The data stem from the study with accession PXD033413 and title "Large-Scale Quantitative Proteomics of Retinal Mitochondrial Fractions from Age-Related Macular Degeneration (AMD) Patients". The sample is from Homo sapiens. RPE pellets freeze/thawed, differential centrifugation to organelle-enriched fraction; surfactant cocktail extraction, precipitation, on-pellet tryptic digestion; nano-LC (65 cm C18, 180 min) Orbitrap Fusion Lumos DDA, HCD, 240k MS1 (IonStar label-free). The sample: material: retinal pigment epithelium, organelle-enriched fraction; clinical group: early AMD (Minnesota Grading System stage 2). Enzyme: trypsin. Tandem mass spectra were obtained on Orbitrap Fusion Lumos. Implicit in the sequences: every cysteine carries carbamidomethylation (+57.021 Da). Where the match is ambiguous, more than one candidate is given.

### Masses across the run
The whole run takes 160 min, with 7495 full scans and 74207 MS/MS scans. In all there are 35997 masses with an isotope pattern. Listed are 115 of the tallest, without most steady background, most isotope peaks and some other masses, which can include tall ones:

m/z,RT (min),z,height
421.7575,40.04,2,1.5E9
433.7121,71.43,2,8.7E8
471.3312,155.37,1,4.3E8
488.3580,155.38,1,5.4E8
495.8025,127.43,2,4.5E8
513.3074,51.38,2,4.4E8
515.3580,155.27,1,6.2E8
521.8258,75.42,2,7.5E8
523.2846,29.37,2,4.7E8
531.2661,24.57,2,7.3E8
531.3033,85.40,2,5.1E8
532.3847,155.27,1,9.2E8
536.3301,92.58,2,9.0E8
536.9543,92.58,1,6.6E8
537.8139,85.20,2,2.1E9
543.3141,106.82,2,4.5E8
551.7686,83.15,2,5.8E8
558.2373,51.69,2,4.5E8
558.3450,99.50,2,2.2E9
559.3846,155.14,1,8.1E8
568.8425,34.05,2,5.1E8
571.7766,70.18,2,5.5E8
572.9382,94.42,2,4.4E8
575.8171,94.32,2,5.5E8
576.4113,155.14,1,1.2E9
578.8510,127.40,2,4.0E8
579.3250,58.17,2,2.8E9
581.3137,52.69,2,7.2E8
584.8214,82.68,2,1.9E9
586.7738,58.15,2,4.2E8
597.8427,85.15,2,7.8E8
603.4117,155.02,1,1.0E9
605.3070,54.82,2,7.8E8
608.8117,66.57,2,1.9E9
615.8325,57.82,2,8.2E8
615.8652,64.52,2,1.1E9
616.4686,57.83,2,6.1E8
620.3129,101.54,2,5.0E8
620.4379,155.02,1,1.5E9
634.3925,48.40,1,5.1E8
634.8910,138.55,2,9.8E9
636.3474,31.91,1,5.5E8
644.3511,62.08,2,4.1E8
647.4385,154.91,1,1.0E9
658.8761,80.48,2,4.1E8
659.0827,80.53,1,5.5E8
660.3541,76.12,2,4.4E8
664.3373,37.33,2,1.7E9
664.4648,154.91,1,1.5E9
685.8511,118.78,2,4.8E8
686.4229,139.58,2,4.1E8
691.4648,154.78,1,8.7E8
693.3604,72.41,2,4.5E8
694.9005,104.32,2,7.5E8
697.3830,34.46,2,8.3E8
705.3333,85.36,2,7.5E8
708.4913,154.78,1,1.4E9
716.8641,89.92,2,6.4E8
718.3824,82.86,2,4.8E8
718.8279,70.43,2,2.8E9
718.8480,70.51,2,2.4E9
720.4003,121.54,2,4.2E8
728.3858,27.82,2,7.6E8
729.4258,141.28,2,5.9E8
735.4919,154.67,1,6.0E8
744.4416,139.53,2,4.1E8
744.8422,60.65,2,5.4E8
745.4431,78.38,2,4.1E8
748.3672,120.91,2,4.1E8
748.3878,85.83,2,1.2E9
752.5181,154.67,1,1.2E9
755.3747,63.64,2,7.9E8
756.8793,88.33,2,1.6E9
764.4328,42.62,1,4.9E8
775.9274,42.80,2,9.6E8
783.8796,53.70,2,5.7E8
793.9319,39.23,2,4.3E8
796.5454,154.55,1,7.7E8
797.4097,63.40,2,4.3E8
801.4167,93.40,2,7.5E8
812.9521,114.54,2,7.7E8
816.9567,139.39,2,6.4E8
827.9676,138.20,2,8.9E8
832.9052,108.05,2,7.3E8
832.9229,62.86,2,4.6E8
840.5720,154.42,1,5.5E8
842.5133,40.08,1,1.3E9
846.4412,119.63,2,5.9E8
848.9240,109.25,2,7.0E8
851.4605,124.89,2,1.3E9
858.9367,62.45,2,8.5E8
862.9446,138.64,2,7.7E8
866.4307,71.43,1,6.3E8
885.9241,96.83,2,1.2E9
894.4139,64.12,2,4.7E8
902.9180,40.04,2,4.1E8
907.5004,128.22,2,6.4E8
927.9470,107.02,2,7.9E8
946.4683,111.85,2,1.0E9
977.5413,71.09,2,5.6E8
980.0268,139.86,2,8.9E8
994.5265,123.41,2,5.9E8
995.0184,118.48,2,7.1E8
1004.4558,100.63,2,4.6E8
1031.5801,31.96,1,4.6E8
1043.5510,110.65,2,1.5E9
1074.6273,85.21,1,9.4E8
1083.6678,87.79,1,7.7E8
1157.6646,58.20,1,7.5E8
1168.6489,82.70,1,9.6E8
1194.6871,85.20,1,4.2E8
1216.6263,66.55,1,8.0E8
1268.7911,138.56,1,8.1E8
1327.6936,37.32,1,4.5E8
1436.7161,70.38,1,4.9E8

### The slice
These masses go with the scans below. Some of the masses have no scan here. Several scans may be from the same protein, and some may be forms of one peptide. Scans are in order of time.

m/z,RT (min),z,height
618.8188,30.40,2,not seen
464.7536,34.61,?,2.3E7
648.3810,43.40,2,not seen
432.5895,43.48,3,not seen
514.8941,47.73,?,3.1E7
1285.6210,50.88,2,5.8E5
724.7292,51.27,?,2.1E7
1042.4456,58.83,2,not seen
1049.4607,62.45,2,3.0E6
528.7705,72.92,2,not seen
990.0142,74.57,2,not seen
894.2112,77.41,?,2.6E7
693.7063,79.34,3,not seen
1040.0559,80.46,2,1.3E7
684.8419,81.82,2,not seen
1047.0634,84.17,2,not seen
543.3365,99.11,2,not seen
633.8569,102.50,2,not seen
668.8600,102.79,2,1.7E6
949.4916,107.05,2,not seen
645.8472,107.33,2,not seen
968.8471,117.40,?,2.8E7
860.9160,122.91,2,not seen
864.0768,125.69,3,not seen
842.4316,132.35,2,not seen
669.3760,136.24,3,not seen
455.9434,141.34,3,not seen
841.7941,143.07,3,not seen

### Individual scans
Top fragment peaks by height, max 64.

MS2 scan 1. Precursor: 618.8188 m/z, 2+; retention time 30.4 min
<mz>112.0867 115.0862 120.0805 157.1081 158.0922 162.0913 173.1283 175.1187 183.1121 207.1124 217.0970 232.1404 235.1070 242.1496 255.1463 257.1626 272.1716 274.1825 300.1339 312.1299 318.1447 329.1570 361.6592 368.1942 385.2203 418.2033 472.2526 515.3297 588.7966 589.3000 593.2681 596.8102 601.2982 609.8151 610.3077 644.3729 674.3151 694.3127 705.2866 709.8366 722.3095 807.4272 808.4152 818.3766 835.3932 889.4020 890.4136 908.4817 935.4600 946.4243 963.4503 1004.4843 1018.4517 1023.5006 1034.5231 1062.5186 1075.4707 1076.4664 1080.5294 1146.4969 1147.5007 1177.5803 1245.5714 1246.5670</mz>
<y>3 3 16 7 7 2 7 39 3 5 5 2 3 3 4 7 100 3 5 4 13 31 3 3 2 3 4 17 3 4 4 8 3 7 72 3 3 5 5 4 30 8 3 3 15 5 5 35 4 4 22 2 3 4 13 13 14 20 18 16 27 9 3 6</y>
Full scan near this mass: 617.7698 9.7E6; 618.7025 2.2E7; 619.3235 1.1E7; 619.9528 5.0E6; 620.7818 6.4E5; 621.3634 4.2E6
Matched peaks: 175.1187 [y1 +R] | 515.3297 [y4 +LQV] | 644.3729 [y5 +E] | 807.4272 [y6 +Y] | 908.4817 [y7 +T] | 1023.5006 [y8 +D] | 1080.5294 [y9 +G] | 329.1570 [b3 +RGD] | 593.2681 [b5 +TY] | 722.3095 [b6 +E] | 361.6592 [b6++] | 835.3932 [b7 +L] | 418.2033 [b7++] | 963.4503 [b8 +Q] | 1062.5186 [b9 +V] | 157.1081 [y1-H2O] | 158.0922 [y1-NH3] | 257.1626 [y2-NH3] | 385.2203 [y3-NH3] | 312.1299 [b3-NH3] | 705.2866 [b6-NH3] | 946.4243 [b8-NH3] | 694.3127 [a6] | 935.4600 [a8] | 1034.5231 [a9] | 609.8151 [p-H2O++] | 610.3077 [p-NH3++] | 242.1496 [int(LQ)] | 112.0867 [imm. R-NH3]
Peptide: RGDTYELQVR
Assignment confidence: confident, 99%
Not ruled out: none
Source protein: Dolichyl-diphosphooligosaccharide--protein glycosyltransferase subunit MAGT1 (MAGT1, Q9H0U3)

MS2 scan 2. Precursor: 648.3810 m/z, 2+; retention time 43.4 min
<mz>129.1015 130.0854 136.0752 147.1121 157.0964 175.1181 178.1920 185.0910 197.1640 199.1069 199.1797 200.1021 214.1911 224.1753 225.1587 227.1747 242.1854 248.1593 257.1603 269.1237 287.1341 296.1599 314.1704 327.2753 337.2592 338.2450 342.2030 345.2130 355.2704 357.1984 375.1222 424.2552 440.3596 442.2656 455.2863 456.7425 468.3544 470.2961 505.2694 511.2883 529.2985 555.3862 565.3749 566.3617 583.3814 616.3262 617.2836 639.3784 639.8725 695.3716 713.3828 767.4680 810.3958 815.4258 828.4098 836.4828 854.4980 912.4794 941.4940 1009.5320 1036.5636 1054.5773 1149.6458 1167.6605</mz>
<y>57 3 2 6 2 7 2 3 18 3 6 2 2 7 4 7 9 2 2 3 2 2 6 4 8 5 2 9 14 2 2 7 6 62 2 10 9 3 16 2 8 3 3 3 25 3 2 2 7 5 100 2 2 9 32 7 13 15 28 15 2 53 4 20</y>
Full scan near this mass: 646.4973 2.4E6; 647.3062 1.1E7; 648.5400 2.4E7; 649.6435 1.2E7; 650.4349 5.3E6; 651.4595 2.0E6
Matched peaks: 147.1121 [y1 +K] | 248.1593 [y2 +T] | 345.2130 [y3 +P] | 442.2656 [y4 +P] | 529.2985 [y5 +S] | 616.3262 [y6 +S] | 713.3828 [y7 +P] | 357.1984 [y7++] | 828.4098 [y8 +D] | 941.4940 [y9 +L] | 1054.5773 [y10 +L] | 1167.6605 [y11 +L] | 242.1854 [b2 +KL] | 355.2704 [b3 +L] | 468.3544 [b4 +L] | 583.3814 [b5 +D] | 767.4680 [b7 +PS] | 854.4980 [b8 +S] | 1149.6458 [b11 +PPT] | 129.1015 [y1-H2O] | 130.0854 [y1-NH3] | 424.2552 [y4-H2O] | 511.2883 [y5-H2O] | 695.3716 [y7-H2O] | 810.3958 [y8-H2O] | 1036.5636 [y10-H2O] | 224.1753 [b2-H2O] | 225.1587 [b2-NH3] | 337.2592 [b3-H2O] | 338.2450 [b3-NH3] | 565.3749 [b5-H2O] | 836.4828 [b8-H2O] | 214.1911 [a2] | 327.2753 [a3] | 440.3596 [a4] | 555.3862 [a5] | 639.3784 [p-H2O++] | 639.8725 [p-NH3++] | 157.0964 [int(PS-CO)] | 185.0910 [int(PS)] | 199.1069 [int(PT)] | 199.1797 [int(LL-CO)] | 227.1747 [int(LL)] | 296.1599 [int(PPT)] | 342.2030 [int(LLD)] | 455.2863 [int(LLLD)]
Peptide: KLLLDPSSPPTK
Assignment confidence: confident, 99%
Not ruled out: none
Source protein: Ragulator complex protein LAMTOR1 (LAMTOR1, Q6IAA8)

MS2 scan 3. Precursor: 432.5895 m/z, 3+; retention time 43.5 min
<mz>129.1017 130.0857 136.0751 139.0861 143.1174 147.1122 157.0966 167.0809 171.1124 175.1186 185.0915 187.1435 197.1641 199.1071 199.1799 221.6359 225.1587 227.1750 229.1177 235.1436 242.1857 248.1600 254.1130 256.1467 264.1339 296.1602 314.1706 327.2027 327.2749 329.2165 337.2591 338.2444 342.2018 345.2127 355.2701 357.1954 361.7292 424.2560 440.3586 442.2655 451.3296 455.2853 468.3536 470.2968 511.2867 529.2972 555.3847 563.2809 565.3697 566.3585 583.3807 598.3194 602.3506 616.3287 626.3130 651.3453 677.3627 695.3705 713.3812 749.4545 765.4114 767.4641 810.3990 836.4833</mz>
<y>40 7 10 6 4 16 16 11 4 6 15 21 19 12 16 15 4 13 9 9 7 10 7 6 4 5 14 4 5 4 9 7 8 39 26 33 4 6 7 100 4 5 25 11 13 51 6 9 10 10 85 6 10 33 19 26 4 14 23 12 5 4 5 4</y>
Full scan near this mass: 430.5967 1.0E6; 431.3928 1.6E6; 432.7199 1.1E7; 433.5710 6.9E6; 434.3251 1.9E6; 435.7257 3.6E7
Same neutral mass as scan 2, in a different charge state and at about the same time. The peaks in common include that scan's y1, y2, y3, y4, y5, y6, y7 and y7++.
Matched peaks: 147.1122 [y1 +K] | 248.1600 [y2 +T] | 345.2127 [y3 +P] | 442.2655 [y4 +P] | 221.6359 [y4++] | 529.2972 [y5 +S] | 616.3287 [y6 +S] | 713.3812 [y7 +P] | 357.1954 [y7++] | 242.1857 [b2 +KL] | 355.2701 [b3 +L] | 468.3536 [b4 +L] | 583.3807 [b5 +D] | 767.4641 [b7 +PS] | 129.1017 [y1-H2O] | 130.0857 [y1-NH3] | 327.2027 [y3-H2O] | 424.2560 [y4-H2O] | 511.2867 [y5-H2O] | 256.1467 [y5-H2O++] | 598.3194 [y6-H2O] | 695.3705 [y7-H2O] | 810.3990 [y8-H2O] | 225.1587 [b2-NH3] | 337.2591 [b3-H2O] | 338.2444 [b3-NH3] | 451.3296 [b4-NH3] | 565.3697 [b5-H2O] | 566.3585 [b5-NH3] | 749.4545 [b7-H2O] | 836.4833 [b8-H2O] | 327.2749 [a3] | 440.3586 [a4] | 555.3847 [a5] | 157.0966 [int(PS-CO)] | 167.0809 [int(PS-H2O)] | 171.1124 [int(PT-CO)] | 185.0915 [int(PS)] | 199.1071 [int(PT)] | 199.1799 [int(LL-CO)] | 227.1750 [int(LL)] | 229.1177 [int(LD)] | 296.1602 [int(PPT)] | 342.2018 [int(LLD)] | 455.2853 [int(LLLD)]
Peptide: KLLLDPSSPPTK
Assignment confidence: confident, 99%
Not ruled out: none
Source protein: Ragulator complex protein LAMTOR1 (LAMTOR1, Q6IAA8)

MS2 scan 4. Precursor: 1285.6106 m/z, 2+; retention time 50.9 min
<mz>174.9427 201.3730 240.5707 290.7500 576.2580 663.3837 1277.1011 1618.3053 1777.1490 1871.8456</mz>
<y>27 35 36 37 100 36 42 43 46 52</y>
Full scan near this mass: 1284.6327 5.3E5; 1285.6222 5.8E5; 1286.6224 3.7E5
Matched peaks: 576.2580 [y5] | 1871.8456 [y17] | 1277.1011 [p-NH3++]
Peptide: GQVLSTINTNQMNNTHAAVSPCGR
Assignment confidence: tentative, 60%
Not ruled out: none
Source protein: Transducin beta-like protein 2 (TBL2, Q9Y4P3), if the peptide is right

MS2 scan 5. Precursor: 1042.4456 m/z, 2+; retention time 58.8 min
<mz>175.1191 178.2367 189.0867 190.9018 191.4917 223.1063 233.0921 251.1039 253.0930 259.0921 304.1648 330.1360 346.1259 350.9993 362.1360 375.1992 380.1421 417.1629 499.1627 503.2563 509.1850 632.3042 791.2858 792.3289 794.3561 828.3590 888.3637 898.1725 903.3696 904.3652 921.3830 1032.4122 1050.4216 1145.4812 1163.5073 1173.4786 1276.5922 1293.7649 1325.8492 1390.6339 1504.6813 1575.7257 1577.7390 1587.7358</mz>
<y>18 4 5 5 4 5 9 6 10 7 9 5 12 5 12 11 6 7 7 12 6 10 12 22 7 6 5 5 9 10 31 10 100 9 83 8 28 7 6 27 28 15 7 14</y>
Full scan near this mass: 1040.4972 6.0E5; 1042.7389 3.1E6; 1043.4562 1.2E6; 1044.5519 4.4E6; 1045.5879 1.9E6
Matched peaks: 175.1191 [y1 +R] | 304.1648 [y2 +E] | 375.1992 [y3 +A] | 503.2563 [y4 +Q] | 632.3042 [y5 +E] | 792.3289 [y6 +C] | 1050.4216 [y8 +EE] | 1276.5922 [y10 +LI] | 1390.6339 [y11 +N] | 1504.6813 [y12 +N] | 1575.7257 [y13 +A] | 251.1039 [b2 +YS] | 380.1421 [b3 +E] | 509.1850 [b4 +E] | 921.3830 [b8] | 1163.5073 [b10 +IE] | 1032.4122 [y8-H2O] | 1145.4812 [y9-H2O] | 233.0921 [b2-H2O] | 362.1360 [b3-H2O] | 791.2858 [b7-NH3] | 903.3696 [b8-H2O] | 904.3652 [b8-NH3] | 223.1063 [a2] | 259.0921 [int(EE)] | 346.1259 [int(SEE)] | 417.1629 [int(SEEA)]
Peptide: YSEEANNLIEECEQAER
Assignment confidence: confident, 99%
Not ruled out: none
Source protein: ERO1-like protein alpha (ERO1A, Q96HE7)

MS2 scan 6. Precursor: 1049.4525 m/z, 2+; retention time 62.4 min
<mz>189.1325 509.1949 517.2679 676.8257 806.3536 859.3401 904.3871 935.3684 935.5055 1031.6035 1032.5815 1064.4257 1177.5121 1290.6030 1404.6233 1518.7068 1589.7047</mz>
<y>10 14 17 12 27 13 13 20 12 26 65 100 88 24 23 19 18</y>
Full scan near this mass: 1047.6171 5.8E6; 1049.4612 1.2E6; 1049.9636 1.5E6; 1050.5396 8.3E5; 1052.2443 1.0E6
Relative to scan 5, the neutral mass is about 14.01 Da heavier. Recurring here: that scan's b4. Shifted by that mass: scan 5's y1 to 189.1325, y4 to 517.2679, y6 to 806.3536, y8 to 1064.4257, y10 to 1290.6030.
Matched peaks: 189.1325 [y1 +R(me)] | 517.2679 [y4 +QAE] | 806.3536 [y6 +CE] | 1064.4257 [y8 +EE] | 1177.5121 [y9 +I] | 1290.6030 [y10 +L] | 1404.6233 [y11 +N] | 1518.7068 [y12 +N] | 1589.7047 [y13 +A] | 509.1949 [b4]
Peptide: YSEEANNLIEECEQAER(me)
Assignment confidence: leaning, 75%
Not ruled out: YSEEANNLIEECEQAE(me)R [doubtful, 10%]
Source protein: ERO1-like protein alpha (ERO1A, Q96HE7)

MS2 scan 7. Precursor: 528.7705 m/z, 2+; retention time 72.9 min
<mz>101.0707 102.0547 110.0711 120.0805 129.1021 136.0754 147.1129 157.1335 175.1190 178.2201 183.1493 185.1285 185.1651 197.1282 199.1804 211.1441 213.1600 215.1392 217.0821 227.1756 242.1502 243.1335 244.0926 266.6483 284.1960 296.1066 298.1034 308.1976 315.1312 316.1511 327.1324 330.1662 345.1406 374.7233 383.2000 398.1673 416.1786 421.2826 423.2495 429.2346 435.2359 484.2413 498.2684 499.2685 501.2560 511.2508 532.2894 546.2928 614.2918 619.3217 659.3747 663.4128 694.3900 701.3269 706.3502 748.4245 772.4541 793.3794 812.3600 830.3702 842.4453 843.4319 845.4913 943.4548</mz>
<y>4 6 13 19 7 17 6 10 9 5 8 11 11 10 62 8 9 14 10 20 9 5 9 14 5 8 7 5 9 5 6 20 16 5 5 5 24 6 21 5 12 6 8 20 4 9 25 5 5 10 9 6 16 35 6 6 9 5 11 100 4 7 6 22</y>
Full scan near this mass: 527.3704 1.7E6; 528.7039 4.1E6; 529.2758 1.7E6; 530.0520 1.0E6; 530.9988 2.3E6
Matched peaks: 499.2685 [y3 +YFR(me)] | 614.2918 [y4 +D] | 701.3269 [y5 +S] | 830.3702 [y6 +E] | 943.4548 [y7 +L] | 227.1756 [b2 +LL] | 812.3600 [y6-H2O] | 199.1804 [a2] | 330.1662 [int(LES)] | 102.0547 [imm. E] | 120.0805 [imm. F] | 136.0754 [imm. Y]
Peptide: LLESDYFR(me)
Assignment confidence: doubtful, 30%
Not ruled out: LLESD(me)YFR [doubtful, 30%]
Source protein: ERO1-like protein alpha (ERO1A, Q96HE7), if the peptide is right

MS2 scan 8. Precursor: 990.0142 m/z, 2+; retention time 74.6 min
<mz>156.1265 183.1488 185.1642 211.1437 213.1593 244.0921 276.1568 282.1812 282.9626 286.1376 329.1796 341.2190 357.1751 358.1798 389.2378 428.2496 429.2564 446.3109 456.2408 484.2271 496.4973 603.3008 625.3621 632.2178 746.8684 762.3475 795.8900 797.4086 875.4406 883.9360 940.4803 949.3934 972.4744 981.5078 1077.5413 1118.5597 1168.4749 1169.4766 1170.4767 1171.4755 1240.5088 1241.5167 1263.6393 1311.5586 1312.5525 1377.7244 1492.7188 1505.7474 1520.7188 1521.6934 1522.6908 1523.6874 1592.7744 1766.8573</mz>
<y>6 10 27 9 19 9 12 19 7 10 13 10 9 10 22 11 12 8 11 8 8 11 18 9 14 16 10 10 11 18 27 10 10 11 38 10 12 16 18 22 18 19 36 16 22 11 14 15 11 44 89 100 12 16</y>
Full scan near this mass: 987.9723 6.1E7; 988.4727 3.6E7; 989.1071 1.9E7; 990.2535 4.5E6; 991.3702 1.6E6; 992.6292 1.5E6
Matched peaks: 276.1568 [y2 +EK] | 389.2378 [y3 +L] | 625.3621 [y5 +HV] | 940.4803 [y7 +WE] | 1077.5413 [y8 +H] | 1263.6393 [y10 +SV] | 1505.7474 [y12 +EI] | 1592.7744 [y13 +S] | 1766.8573 [y15 +SS] | 883.9360 [y15++] | 213.1593 [b2 +VL] | 603.3008 [b6] | 795.8900 [b14++] | 282.1812 [b3-H2O] | 456.2408 [b5-H2O] | 185.1642 [a2] | 981.5078 [p-NH3++]
Peptide: VLSSSEISVHWEHVLEK
Assignment confidence: confident, 99%
Not ruled out: none
Source protein: Contactin-1 (CNTN1, Q12860)

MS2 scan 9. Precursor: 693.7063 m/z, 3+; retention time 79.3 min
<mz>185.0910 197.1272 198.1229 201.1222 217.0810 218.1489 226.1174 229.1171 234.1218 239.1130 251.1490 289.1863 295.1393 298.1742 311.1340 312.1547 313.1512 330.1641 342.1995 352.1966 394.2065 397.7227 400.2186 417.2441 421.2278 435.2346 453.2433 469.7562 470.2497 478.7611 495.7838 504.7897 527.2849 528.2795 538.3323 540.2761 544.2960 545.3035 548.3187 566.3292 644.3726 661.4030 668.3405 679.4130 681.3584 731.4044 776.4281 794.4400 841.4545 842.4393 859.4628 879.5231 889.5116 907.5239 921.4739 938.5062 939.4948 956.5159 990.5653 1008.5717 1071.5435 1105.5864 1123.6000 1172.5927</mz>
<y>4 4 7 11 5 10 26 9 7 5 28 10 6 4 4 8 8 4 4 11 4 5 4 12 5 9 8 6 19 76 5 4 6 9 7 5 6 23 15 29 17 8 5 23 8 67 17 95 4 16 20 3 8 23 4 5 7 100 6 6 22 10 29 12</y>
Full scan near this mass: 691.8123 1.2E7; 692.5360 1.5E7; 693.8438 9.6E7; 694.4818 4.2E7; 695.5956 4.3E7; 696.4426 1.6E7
Matched peaks: 218.1489 [y2 +AK] | 289.1863 [y3 +A] | 417.2441 [y4 +Q] | 545.3035 [y5 +Q] | 644.3726 [y6 +V] | 731.4044 [y7 +S] | 859.4628 [y8 +Q] | 956.5159 [y9 +P] | 478.7611 [y9++] | 1071.5435 [y10 +D] | 1172.5927 [y11 +T] | 251.1490 [b2 +LH] | 352.1966 [b3 +T] | 453.2433 [b4 +T] | 566.3292 [b5 +L] | 679.4130 [b6 +L] | 794.4400 [b7 +D] | 397.7227 [b7++] | 907.5239 [b8 +I] | 1008.5717 [b9 +T] | 504.7897 [b9++] | 1123.6000 [b10 +D] | 201.1222 [y2-NH3] | 400.2186 [y4-NH3] | 528.2795 [y5-NH3] | 841.4545 [y8-H2O] | 842.4393 [y8-NH3] | 421.2278 [y8-H2O++] | 938.5062 [y9-H2O] | 939.4948 [y9-NH3] | 469.7562 [y9-H2O++] | 470.2497 [y9-NH3++] | 435.2346 [b4-H2O] | 548.3187 [b5-H2O] | 661.4030 [b6-H2O] | 776.4281 [b7-H2O] | 889.5116 [b8-H2O] | 990.5653 [b9-H2O] | 495.7838 [b9-H2O++] | 1105.5864 [b10-H2O] | 538.3323 [a5] | 879.5231 [a8] | 198.1229 [int(PQ-CO)] | 217.0810 [int(TD)] | 226.1174 [int(PQ)] | 229.1171 [int(LD)] | 239.1130 [int(HT)] | 295.1393 [int(PQS-H2O)] | 312.1547 [int(DIT-H2O)] | 313.1512 [int(PQS)] | 330.1641 [int(DIT)] | 342.1995 [int(LLD)] | 540.2761 [int(PQSVQ)] | 668.3405 [int(PQSVQQ)]
Peptide: LHTTLLDITDPQSVQQAAK
Assignment confidence: confident, 99%
Not ruled out: none
Source protein: Retinol dehydrogenase 5 (RDH5, Q92781)

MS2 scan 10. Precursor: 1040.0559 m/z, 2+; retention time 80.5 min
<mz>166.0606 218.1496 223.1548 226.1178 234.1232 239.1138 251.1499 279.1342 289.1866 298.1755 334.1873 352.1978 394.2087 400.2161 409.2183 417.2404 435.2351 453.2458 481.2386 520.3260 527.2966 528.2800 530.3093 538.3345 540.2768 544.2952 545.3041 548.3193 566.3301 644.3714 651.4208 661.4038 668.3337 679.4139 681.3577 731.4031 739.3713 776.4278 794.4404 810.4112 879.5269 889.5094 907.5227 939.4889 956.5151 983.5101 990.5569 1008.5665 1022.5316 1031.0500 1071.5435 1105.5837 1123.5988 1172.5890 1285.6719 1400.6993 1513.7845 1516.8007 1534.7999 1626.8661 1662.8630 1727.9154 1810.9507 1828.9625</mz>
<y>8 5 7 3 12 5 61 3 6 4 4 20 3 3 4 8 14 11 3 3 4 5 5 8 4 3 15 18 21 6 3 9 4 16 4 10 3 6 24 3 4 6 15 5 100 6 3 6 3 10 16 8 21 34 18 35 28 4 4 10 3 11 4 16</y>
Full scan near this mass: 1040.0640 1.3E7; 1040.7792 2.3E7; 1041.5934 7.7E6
Same neutral mass as scan 9, at another charge. Recurring here: scan 9's y3, y4, y5, y6, y7, y9, y10 and y11.
Matched peaks: 218.1496 [y2 +AK] | 289.1866 [y3 +A] | 417.2404 [y4 +Q] | 545.3041 [y5 +Q] | 644.3714 [y6 +V] | 731.4031 [y7 +S] | 956.5151 [y9 +PQ] | 1071.5435 [y10 +D] | 1172.5890 [y11 +T] | 1285.6719 [y12 +I] | 1400.6993 [y13 +D] | 1513.7845 [y14 +L] | 1626.8661 [y15 +L] | 1727.9154 [y16 +T] | 1828.9625 [y17 +T] | 983.5101 [y18++ +H] | 251.1499 [b2 +LH] | 352.1978 [b3 +T] | 453.2458 [b4 +T] | 566.3301 [b5 +L] | 679.4139 [b6 +L] | 794.4404 [b7 +D] | 907.5227 [b8 +I] | 1008.5665 [b9 +T] | 1123.5988 [b10 +D] | 1534.7999 [b14] | 1662.8630 [b15 +Q] | 400.2161 [y4-NH3] | 528.2800 [y5-NH3] | 939.4889 [y9-NH3] | 1810.9507 [y17-H2O] | 334.1873 [b3-H2O] | 435.2351 [b4-H2O] | 548.3193 [b5-H2O] | 661.4038 [b6-H2O] | 776.4278 [b7-H2O] | 889.5094 [b8-H2O] | 990.5569 [b9-H2O] | 1105.5837 [b10-H2O] | 1516.8007 [b14-H2O] | 223.1548 [a2] | 538.3345 [a5] | 651.4208 [a6] | 879.5269 [a8] | 1031.0500 [p-H2O++] | 226.1178 [int(PQ)] | 239.1138 [int(HT)] | 540.2768 [int(PQSVQ)] | 668.3337 [int(PQSVQQ)]
Peptide: LHTTLLDITDPQSVQQAAK
Assignment confidence: confident, 99%
Not ruled out: none
Source protein: Retinol dehydrogenase 5 (RDH5, Q92781)

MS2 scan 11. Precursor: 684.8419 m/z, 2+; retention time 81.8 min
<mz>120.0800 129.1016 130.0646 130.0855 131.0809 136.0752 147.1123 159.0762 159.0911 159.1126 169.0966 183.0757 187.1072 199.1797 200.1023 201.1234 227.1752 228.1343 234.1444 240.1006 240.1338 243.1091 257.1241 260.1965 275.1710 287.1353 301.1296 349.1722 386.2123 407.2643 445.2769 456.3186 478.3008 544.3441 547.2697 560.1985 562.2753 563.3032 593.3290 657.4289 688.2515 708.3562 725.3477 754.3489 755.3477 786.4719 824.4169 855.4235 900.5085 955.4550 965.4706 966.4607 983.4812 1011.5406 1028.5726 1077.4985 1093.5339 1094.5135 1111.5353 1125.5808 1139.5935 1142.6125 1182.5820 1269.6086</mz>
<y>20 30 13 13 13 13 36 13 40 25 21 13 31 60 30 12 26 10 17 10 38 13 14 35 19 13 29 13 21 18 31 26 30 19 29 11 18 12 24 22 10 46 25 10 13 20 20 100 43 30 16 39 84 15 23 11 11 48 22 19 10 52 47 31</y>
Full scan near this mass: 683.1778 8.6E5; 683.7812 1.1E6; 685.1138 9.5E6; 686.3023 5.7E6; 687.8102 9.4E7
Matched peaks: 147.1123 [y1 +K] | 260.1965 [y2 +L] | 407.2643 [y3 +F] | 478.3008 [y4 +A] | 593.3290 [y5 +D] | 708.3562 [y6 +D] | 855.4235 [y7 +F] | 983.4812 [y8 +Q] | 1111.5353 [y9 +Q] | 1182.5820 [y10 +A] | 1269.6086 [y11 +S] | 187.1072 [b2 +VS] | 129.1016 [y1-H2O] | 130.0855 [y1-NH3] | 965.4706 [y8-H2O] | 966.4607 [y8-NH3] | 1093.5339 [y9-H2O] | 1094.5135 [y9-NH3] | 547.2697 [y9-H2O++] | 169.0966 [b2-H2O] | 240.1338 [b3-H2O] | 159.1126 [a2] | 131.0809 [int(SA-CO)] | 159.0762 [int(SA)] | 200.1023 [int(AQ)] | 257.1241 [int(QQ)] | 287.1353 [int(SAQ)] | 120.0800 [imm. F]
Peptide: VSAQQFDDAFLK
Assignment confidence: confident, 99%
Not ruled out: none
Source protein: GPI ethanolamine phosphate transferase 1 (PIGN, O95427)

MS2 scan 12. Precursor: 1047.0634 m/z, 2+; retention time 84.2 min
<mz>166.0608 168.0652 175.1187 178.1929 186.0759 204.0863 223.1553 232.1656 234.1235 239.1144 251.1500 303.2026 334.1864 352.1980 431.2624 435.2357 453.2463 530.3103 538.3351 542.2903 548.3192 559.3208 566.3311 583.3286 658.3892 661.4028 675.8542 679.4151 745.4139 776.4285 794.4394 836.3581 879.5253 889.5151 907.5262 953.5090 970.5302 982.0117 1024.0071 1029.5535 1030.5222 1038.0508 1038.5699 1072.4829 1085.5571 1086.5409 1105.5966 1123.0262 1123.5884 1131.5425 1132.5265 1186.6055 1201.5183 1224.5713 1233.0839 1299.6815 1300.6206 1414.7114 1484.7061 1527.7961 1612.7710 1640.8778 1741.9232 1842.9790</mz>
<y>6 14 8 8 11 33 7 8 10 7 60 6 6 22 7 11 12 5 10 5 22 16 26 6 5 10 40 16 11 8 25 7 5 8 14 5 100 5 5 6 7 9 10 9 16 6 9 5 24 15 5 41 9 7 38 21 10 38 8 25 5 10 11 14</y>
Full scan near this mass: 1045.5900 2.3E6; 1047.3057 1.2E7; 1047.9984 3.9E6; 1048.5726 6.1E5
Matched peaks: nothing assigned
Peptide: unidentified

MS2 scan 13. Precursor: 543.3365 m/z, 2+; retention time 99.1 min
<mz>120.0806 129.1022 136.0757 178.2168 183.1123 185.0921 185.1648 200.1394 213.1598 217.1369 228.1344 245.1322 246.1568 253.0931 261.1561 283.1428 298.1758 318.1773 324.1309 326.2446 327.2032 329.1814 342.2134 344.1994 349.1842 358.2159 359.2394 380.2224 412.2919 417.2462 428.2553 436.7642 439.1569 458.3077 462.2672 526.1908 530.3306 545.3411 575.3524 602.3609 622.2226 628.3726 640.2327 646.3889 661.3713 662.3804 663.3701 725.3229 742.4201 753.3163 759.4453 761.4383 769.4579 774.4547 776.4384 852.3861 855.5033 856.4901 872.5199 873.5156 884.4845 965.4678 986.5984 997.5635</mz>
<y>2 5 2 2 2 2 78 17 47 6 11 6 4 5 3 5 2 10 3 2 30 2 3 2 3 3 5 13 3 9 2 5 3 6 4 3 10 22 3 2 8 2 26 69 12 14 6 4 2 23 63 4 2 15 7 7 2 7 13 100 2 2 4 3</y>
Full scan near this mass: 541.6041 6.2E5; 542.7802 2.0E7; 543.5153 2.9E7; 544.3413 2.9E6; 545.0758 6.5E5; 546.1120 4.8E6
Matched peaks: 246.1568 [y2 +GR(me)] | 359.2394 [y3 +L] | 458.3077 [y4 +V] | 545.3411 [y5 +S] | 646.3889 [y6 +T] | 873.5156 [y8 +NI] | 986.5984 [y9 +I] | 213.1598 [b2 +VI] | 327.2032 [b3 +N] | 628.3726 [b6 +ITS] | 342.2134 [y3-NH3] | 855.5033 [y8-H2O] | 856.4901 [y8-NH3] | 428.2553 [y8-H2O++] | 185.1648 [a2] | 200.1394 [int(IN-CO)] | 228.1344 [int(IN)] | 329.1814 [int(NIT)]
Peptide: VINITSVLGR(me)
Assignment confidence: fairly confident, 90%
Not ruled out: none
Source protein: Retinol dehydrogenase 5 (RDH5, Q92781)

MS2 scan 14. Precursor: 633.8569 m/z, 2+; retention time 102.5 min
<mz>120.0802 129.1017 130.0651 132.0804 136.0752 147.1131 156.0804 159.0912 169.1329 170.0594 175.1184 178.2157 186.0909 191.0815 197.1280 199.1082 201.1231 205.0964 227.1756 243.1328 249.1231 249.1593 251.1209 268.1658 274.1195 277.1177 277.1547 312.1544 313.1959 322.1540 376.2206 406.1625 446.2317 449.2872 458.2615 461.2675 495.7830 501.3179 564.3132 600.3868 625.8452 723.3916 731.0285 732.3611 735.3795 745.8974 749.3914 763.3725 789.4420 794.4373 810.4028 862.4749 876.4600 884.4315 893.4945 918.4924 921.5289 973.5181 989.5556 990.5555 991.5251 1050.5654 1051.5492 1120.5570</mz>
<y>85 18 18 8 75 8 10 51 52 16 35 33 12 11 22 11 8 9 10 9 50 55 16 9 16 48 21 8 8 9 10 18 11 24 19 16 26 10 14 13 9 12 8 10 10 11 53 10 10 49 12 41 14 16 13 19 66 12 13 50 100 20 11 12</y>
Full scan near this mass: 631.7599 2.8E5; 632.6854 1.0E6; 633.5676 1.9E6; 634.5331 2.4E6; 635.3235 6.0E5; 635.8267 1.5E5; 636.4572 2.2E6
Matched peaks: 147.1131 [y1 +K] | 376.2206 [y3 +TQ] | 723.3916 [y6 +SLF] | 794.4373 [y7 +A] | 893.4945 [y8 +V] | 990.5555 [y9 +P] | 495.7830 [y9++] | 277.1547 [b2 +LY] | 129.1017 [y1-H2O] | 973.5181 [y9-NH3] | 249.1593 [a2] | 268.1658 [int(PVA)] | 120.0802 [imm. F] | 136.0752 [imm. Y]
Peptide: LYPVASLFTQK
Assignment confidence: confident, 99%
Not ruled out: none
Source protein: Pyruvate dehydrogenase phosphatase regulatory subunit, mitochondrial (PDPR, Q8NCN5)

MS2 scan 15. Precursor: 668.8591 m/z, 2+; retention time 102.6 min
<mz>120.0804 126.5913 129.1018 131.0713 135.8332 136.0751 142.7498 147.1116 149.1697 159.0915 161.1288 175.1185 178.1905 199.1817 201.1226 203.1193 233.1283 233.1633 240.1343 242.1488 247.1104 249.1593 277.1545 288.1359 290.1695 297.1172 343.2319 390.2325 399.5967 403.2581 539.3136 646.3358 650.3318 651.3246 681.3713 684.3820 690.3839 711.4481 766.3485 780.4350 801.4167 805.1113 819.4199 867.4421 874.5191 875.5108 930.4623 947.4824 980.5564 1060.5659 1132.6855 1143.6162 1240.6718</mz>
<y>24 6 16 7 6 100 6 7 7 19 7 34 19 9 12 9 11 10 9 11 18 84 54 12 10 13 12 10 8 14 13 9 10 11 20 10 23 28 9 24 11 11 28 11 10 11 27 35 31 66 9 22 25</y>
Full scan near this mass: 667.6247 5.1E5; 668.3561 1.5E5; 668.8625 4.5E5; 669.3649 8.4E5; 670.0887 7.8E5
Matched peaks: 147.1116 [y1 +K] | 290.1695 [y2 +E(me)] | 403.2581 [y3 +L] | 690.3839 [y5 +TW] | 819.4199 [y6 +E] | 947.4824 [y7 +Q] | 1060.5659 [y8 +L] | 277.1545 [b2 +YL] | 390.2325 [b3 +L] | 129.1018 [y1-H2O] | 801.4167 [y6-H2O] | 930.4623 [y7-NH3] | 249.1593 [a2] | 242.1488 [int(LQ)] | 288.1359 [int(TW)] | 136.0751 [imm. Y] | 159.0915 [imm. W]
Peptide: YLLQETWLE(me)K
Assignment confidence: fairly confident, 90%
Not ruled out: none
Source protein: ERO1-like protein alpha (ERO1A, Q96HE7)

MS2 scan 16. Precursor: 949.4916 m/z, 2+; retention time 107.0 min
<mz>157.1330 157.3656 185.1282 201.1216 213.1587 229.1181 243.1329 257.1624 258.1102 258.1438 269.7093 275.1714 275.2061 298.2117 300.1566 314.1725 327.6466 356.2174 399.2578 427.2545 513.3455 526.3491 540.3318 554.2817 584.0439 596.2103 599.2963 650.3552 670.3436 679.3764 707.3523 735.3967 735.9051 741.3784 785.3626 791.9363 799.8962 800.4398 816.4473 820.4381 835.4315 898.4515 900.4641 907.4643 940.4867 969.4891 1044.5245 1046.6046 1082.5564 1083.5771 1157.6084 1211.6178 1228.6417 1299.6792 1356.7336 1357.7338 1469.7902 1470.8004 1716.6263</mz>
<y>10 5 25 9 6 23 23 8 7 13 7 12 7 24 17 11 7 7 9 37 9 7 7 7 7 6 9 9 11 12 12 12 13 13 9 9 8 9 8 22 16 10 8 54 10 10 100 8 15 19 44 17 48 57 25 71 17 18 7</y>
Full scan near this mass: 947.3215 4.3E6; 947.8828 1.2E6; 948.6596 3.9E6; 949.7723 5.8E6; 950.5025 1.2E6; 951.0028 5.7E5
Matched peaks: 707.3523 [y6] | 820.4381 [y7 +L] | 907.4643 [y8 +S] | 1044.5245 [y9 +H] | 1157.6084 [y10 +L] | 1228.6417 [y11 +A] | 1299.6792 [y12 +A] | 650.3552 [y12++] | 1469.7902 [y14 +GL] | 735.3967 [y14++] | 835.4315 [y16++ +AE] | 229.1181 [b2 +VE] | 300.1566 [b3 +A] | 599.2963 [b6 +EGL] | 670.3436 [b7 +A] | 741.3784 [b8 +A] | 1211.6178 [y11-NH3] | 201.1216 [a2] | 940.4867 [p-H2O++] | 157.1330 [int(LA-CO)] | 185.1282 [int(LA)] | 258.1102 [int(AEG)] | 735.9051 [y14++ M+1] | 1470.8004 [y14 M+1]
Peptide: VEAEGLAALHSLTACLSR
Assignment confidence: confident, 99%
Not ruled out: none
Source protein: MMS19 nucleotide excision repair protein homolog (MMS19, Q96T76)

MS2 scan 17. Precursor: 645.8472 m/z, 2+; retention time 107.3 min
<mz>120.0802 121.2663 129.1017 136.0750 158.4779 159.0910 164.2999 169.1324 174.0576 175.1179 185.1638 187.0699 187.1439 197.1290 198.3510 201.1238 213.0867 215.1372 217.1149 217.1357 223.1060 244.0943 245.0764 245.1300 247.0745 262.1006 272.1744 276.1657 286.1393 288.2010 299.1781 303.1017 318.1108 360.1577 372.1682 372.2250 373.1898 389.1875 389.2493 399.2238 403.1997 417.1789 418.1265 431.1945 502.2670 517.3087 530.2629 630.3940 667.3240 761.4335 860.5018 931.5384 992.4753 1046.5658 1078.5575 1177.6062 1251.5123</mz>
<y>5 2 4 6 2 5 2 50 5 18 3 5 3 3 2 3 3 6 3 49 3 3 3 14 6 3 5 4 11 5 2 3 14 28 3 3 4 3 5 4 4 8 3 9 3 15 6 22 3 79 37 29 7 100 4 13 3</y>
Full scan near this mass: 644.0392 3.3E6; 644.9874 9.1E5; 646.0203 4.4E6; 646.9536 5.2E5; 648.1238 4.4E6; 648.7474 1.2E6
Matched peaks: 175.1179 [y1 +R] | 276.1657 [y2 +T] | 389.2493 [y3 +L] | 517.3087 [y4 +Q] | 630.3940 [y5 +L] | 761.4335 [y6 +M] | 860.5018 [y7 +V] | 931.5384 [y8 +A] | 1046.5658 [y9 +D] | 1177.6062 [y10 +M] | 245.1300 [b2 +LM] | 360.1577 [b3 +D] | 431.1945 [b4 +A] | 530.2629 [b5 +V] | 372.2250 [y3-NH3] | 217.1357 [a2] | 403.1997 [a4] | 502.2670 [a5] | 187.0699 [int(DA)] | 187.1439 [int(LT-CO)] | 197.1290 [int(LT-H2O)] | 215.1372 [int(LT)] | 247.0745 [int(MD)] | 286.1393 [int(DAV)] | 318.1108 [int(MDA)] | 373.1898 [int(MLQ)] | 417.1789 [int(MDAV)]
Peptide: LMDAVMLQLTR
Assignment confidence: confident, 99%
Not ruled out: none
Source protein: Protein rogdi homolog (ROGDI, Q9GZN7)

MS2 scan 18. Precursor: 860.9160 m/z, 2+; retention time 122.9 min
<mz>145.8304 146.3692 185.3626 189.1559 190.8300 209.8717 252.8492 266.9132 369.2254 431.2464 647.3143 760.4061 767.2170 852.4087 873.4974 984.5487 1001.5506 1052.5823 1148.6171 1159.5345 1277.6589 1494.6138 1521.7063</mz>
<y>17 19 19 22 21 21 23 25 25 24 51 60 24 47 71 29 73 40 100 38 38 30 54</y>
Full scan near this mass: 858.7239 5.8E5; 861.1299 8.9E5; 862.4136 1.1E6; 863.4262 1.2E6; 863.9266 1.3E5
Matched peaks: 760.4061 [y6] | 873.4974 [y7 +I] | 1001.5506 [y8 +Q] | 1148.6171 [y9 +F] | 1277.6589 [y10 +E] | 852.4087 [p-NH3++]
Peptide: QADEEFQILANSWR(me)
Assignment confidence: fairly confident, 85%
Not ruled out: none
Source protein: Dolichyl-diphosphooligosaccharide--protein glycosyltransferase subunit MAGT1 (MAGT1, Q9H0U3)

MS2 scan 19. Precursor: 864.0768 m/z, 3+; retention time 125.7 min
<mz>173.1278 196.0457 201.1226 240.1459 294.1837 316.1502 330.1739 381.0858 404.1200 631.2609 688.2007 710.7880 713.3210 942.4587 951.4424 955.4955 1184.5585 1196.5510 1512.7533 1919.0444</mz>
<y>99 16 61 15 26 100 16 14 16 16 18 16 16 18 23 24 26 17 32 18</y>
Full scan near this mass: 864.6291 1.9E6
Matched peaks: 294.1837 [y2 +FK] | 955.4955 [y7] | 1184.5585 [y9 +ND] | 1512.7533 [y12 +TNL] | 201.1226 [b2 +SL] | 316.1502 [b3 +D] | 173.1278 [a2] | 404.1200 [int(NCE)]
Peptide: SLDLFNCEVTNLNDYRENVFK
Assignment confidence: fairly confident, 90%
Not ruled out: none
Source protein: Acidic leucine-rich nuclear phosphoprotein 32 family member A (ANP32A, P39687)

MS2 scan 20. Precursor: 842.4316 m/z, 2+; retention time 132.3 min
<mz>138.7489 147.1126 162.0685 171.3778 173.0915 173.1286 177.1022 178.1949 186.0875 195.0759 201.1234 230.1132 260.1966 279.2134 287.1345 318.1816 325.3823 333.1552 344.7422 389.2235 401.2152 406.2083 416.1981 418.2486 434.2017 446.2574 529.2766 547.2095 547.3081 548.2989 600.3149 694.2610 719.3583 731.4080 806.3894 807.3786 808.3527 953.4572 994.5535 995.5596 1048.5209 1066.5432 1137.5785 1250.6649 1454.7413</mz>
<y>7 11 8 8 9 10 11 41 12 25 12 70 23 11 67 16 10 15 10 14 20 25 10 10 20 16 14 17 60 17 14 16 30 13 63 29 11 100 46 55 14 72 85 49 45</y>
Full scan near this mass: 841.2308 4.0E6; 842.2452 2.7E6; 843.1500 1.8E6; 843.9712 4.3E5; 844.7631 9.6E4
Matched peaks: 147.1126 [y1 +K] | 260.1966 [y2 +I] | 446.2574 [y4 +GE] | 547.3081 [y5 +T] | 719.3583 [y7 +GD] | 806.3894 [y8 +S] | 953.4572 [y9 +F] | 1066.5432 [y10 +L] | 1250.6649 [y12 +LA] | 1454.7413 [y14 +GF] | 230.1132 [b2 +TQ] | 287.1345 [b3 +G] | 434.2017 [b4 +F] | 731.4080 [b7 +LAL] | 1048.5209 [y10-H2O] | 529.2766 [b5-H2O] | 600.3149 [b6-H2O] | 406.2083 [a4] | 186.0875 [int(QG)] | 318.1816 [int(GFL)] | 333.1552 [int(QGF)]
Peptide: TQGFLALFSGDTGEIK
Assignment confidence: confident, 99%
Not ruled out: none
Source protein: RuvB-like 2 (RUVBL2, Q9Y230)

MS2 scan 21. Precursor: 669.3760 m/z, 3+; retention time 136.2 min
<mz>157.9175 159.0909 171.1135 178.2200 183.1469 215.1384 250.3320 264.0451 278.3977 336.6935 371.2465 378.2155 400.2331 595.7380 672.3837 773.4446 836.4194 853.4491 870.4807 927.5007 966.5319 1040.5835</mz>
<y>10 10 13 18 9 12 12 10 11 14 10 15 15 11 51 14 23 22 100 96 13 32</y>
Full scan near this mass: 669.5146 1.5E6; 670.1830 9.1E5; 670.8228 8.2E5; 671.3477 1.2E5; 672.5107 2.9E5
Matched peaks: 672.3837 [y5] | 336.6935 [y5++] | 870.4807 [y7 +PT] | 927.5007 [y8 +G] | 1040.5835 [y9 +I] | 171.1135 [b2 +GL] | 853.4491 [b10] | 966.5319 [b11 +I] | 378.2155 [y6-H2O++] | 836.4194 [b10-NH3] | 215.1384 [int(LT)] | 159.0909 [imm. W]
Peptide: GLVNNAGVAGIIGPTPWLTR
Assignment confidence: fairly confident, 90%
Not ruled out: none
Source protein: Retinol dehydrogenase 5 (RDH5, Q92781)

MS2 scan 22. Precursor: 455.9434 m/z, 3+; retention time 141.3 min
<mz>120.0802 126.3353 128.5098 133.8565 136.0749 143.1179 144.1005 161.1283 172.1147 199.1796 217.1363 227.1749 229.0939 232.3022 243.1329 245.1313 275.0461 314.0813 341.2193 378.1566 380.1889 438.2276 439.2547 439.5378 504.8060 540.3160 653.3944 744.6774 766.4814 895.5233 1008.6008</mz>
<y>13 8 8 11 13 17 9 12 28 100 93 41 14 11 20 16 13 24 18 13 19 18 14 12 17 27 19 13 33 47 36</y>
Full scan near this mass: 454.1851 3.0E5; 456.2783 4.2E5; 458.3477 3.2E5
Matched peaks: 161.1283 [y1 +K(me)] | 540.3160 [y4 +HEI] | 653.3944 [y5 +L] | 766.4814 [y6 +I] | 895.5233 [y7 +E] | 1008.6008 [y8 +L] | 504.8060 [y8++] | 245.1313 [b2 +ML] | 143.1179 [y1-H2O] | 144.1005 [y1-NH3] | 439.2547 [y7-H2O++] | 217.1363 [a2] | 199.1796 [int(LL-CO)] | 227.1749 [int(LL)] | 243.1329 [int(LE)] | 380.1889 [int(LHE)]
Peptide: MLLLEILHEIK(me)
Assignment confidence: fairly confident, 90%
Not ruled out: none
Source protein: ERO1-like protein alpha (ERO1A, Q96HE7)

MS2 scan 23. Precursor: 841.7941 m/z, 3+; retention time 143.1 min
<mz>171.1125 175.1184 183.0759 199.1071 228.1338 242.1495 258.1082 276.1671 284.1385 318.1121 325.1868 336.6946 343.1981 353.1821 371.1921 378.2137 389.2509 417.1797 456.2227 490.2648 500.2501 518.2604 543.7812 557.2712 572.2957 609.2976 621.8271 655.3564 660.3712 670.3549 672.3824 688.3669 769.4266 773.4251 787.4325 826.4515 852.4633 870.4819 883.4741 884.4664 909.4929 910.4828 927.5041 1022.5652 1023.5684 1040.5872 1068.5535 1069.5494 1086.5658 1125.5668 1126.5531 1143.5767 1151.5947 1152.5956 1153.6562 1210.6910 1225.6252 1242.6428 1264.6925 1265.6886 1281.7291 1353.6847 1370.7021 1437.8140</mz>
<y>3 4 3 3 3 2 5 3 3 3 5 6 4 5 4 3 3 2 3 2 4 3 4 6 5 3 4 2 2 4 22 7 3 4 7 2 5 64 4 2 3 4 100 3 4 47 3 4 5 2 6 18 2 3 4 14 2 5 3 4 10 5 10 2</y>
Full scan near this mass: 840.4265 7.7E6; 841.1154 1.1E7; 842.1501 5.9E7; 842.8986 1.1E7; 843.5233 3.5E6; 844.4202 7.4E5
Relative to scan 21, this peptide measures about 517.25 Da heavier. Shared peaks include that scan's y5, y5++, y7, y8 and y9. Moved by the same mass: that scan's b2 to 688.3669 (b7 here), b10 to 1370.7021 (b15 here).
Matched peaks: 175.1184 [y1 +R] | 276.1671 [y2 +T] | 389.2509 [y3 +L] | 672.3824 [y5 +PW] | 336.6946 [y5++] | 773.4251 [y6 +T] | 870.4819 [y7 +P] | 927.5041 [y8 +G] | 1040.5872 [y9 +I] | 1210.6910 [y11 +GI] | 1281.7291 [y12 +A] | 1437.8140 [y14 +GV] | 258.1082 [b3 +EAG] | 371.1921 [b4 +L] | 518.2604 [b5 +F] | 688.3669 [b7 +GL] | 787.4325 [b8 +V] | 1086.5658 [b11 +NNA] | 1143.5767 [b12 +G] | 1242.6428 [b13 +V] | 1370.7021 [b15 +AG] | 655.3564 [y5-NH3] | 378.2137 [y6-H2O++] | 852.4633 [y7-H2O] | 909.4929 [y8-H2O] | 910.4828 [y8-NH3] | 1023.5684 [y9-NH3] | 1264.6925 [y12-NH3] | 183.0759 [b2-H2O] | 353.1821 [b4-H2O] | 500.2501 [b5-H2O] | 557.2712 [b6-H2O] | 670.3549 [b7-H2O] | 769.4266 [b8-H2O] | 883.4741 [b9-H2O] | 1068.5535 [b11-H2O] | 1125.5668 [b12-H2O] | 1126.5531 [b12-NH3] | 1225.6252 [b13-NH3] | 1353.6847 [b15-NH3] | 343.1981 [a4] | 490.2648 [a5] | 660.3712 [a7] | 171.1125 [int(GL)] | 199.1071 [int(PT)] | 228.1338 [int(AGV)] | 242.1495 [int(AGL)] | 284.1385 [int(PW)] | 1069.5494 [b11-H2O M+1] | 1265.6886 [y12-NH3 M+1]
Peptide: EAGLFGLVNNAGVAGIIGPTPWLTR
Assignment confidence: confident, 99%
Not ruled out: none
Source protein: Retinol dehydrogenase 5 (RDH5, Q92781)

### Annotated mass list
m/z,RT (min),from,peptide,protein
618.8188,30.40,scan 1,RGDTYELQVR,MAGT1
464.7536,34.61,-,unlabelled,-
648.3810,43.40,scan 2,KLLLDPSSPPTK,LAMTOR1
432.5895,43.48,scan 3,KLLLDPSSPPTK,LAMTOR1
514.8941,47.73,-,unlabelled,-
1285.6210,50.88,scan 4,GQVLSTINTNQMNNTHAAVSPCGR (uncertain),"TBL2, if the peptide is right"
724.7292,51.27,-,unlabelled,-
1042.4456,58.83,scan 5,YSEEANNLIEECEQAER,ERO1A
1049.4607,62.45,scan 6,YSEEANNLIEECEQAER(me) (site uncertain),ERO1A
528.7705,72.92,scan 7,LLESDYFR(me) (only a guess),"ERO1A, if the peptide is right"
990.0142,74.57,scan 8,VLSSSEISVHWEHVLEK,CNTN1
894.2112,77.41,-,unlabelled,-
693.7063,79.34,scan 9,LHTTLLDITDPQSVQQAAK,RDH5
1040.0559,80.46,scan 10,LHTTLLDITDPQSVQQAAK,RDH5
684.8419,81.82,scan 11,VSAQQFDDAFLK,PIGN
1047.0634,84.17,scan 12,unlabelled,-
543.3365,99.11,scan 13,VINITSVLGR(me),RDH5
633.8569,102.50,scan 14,LYPVASLFTQK,PDPR
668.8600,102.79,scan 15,YLLQETWLE(me)K,ERO1A
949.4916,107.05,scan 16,VEAEGLAALHSLTACLSR,MMS19
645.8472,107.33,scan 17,LMDAVMLQLTR,ROGDI
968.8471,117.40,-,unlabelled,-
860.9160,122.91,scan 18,QADEEFQILANSWR(me),MAGT1
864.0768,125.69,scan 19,SLDLFNCEVTNLNDYRENVFK,ANP32A
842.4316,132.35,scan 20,TQGFLALFSGDTGEIK,RUVBL2
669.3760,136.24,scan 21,GLVNNAGVAGIIGPTPWLTR,RDH5
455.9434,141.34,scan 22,MLLLEILHEIK(me),ERO1A
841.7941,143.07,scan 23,EAGLFGLVNNAGVAGIIGPTPWLTR,RDH5

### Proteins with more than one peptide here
- Scans 1 and 18: 2 peptides of Dolichyl-diphosphooligosaccharide--protein glycosyltransferase subunit MAGT1 (MAGT1, Q9H0U3). These scans cover residues 92-105 and 150-159 of its 335 residues.
- Scans 5, 6, 15 and 22: 3 peptides of ERO1-like protein alpha (ERO1A, Q96HE7). These scans cover residues 120-136, 266-275 and 342-352 of its 468 residues. Scan 7 may belong here too.
- Scans 9, 10, 13, 21 and 23: 4 peptides of Retinol dehydrogenase 5 (RDH5, Q92781). These scans cover residues 76-94, 102-126 and 158-167 of its 318 residues.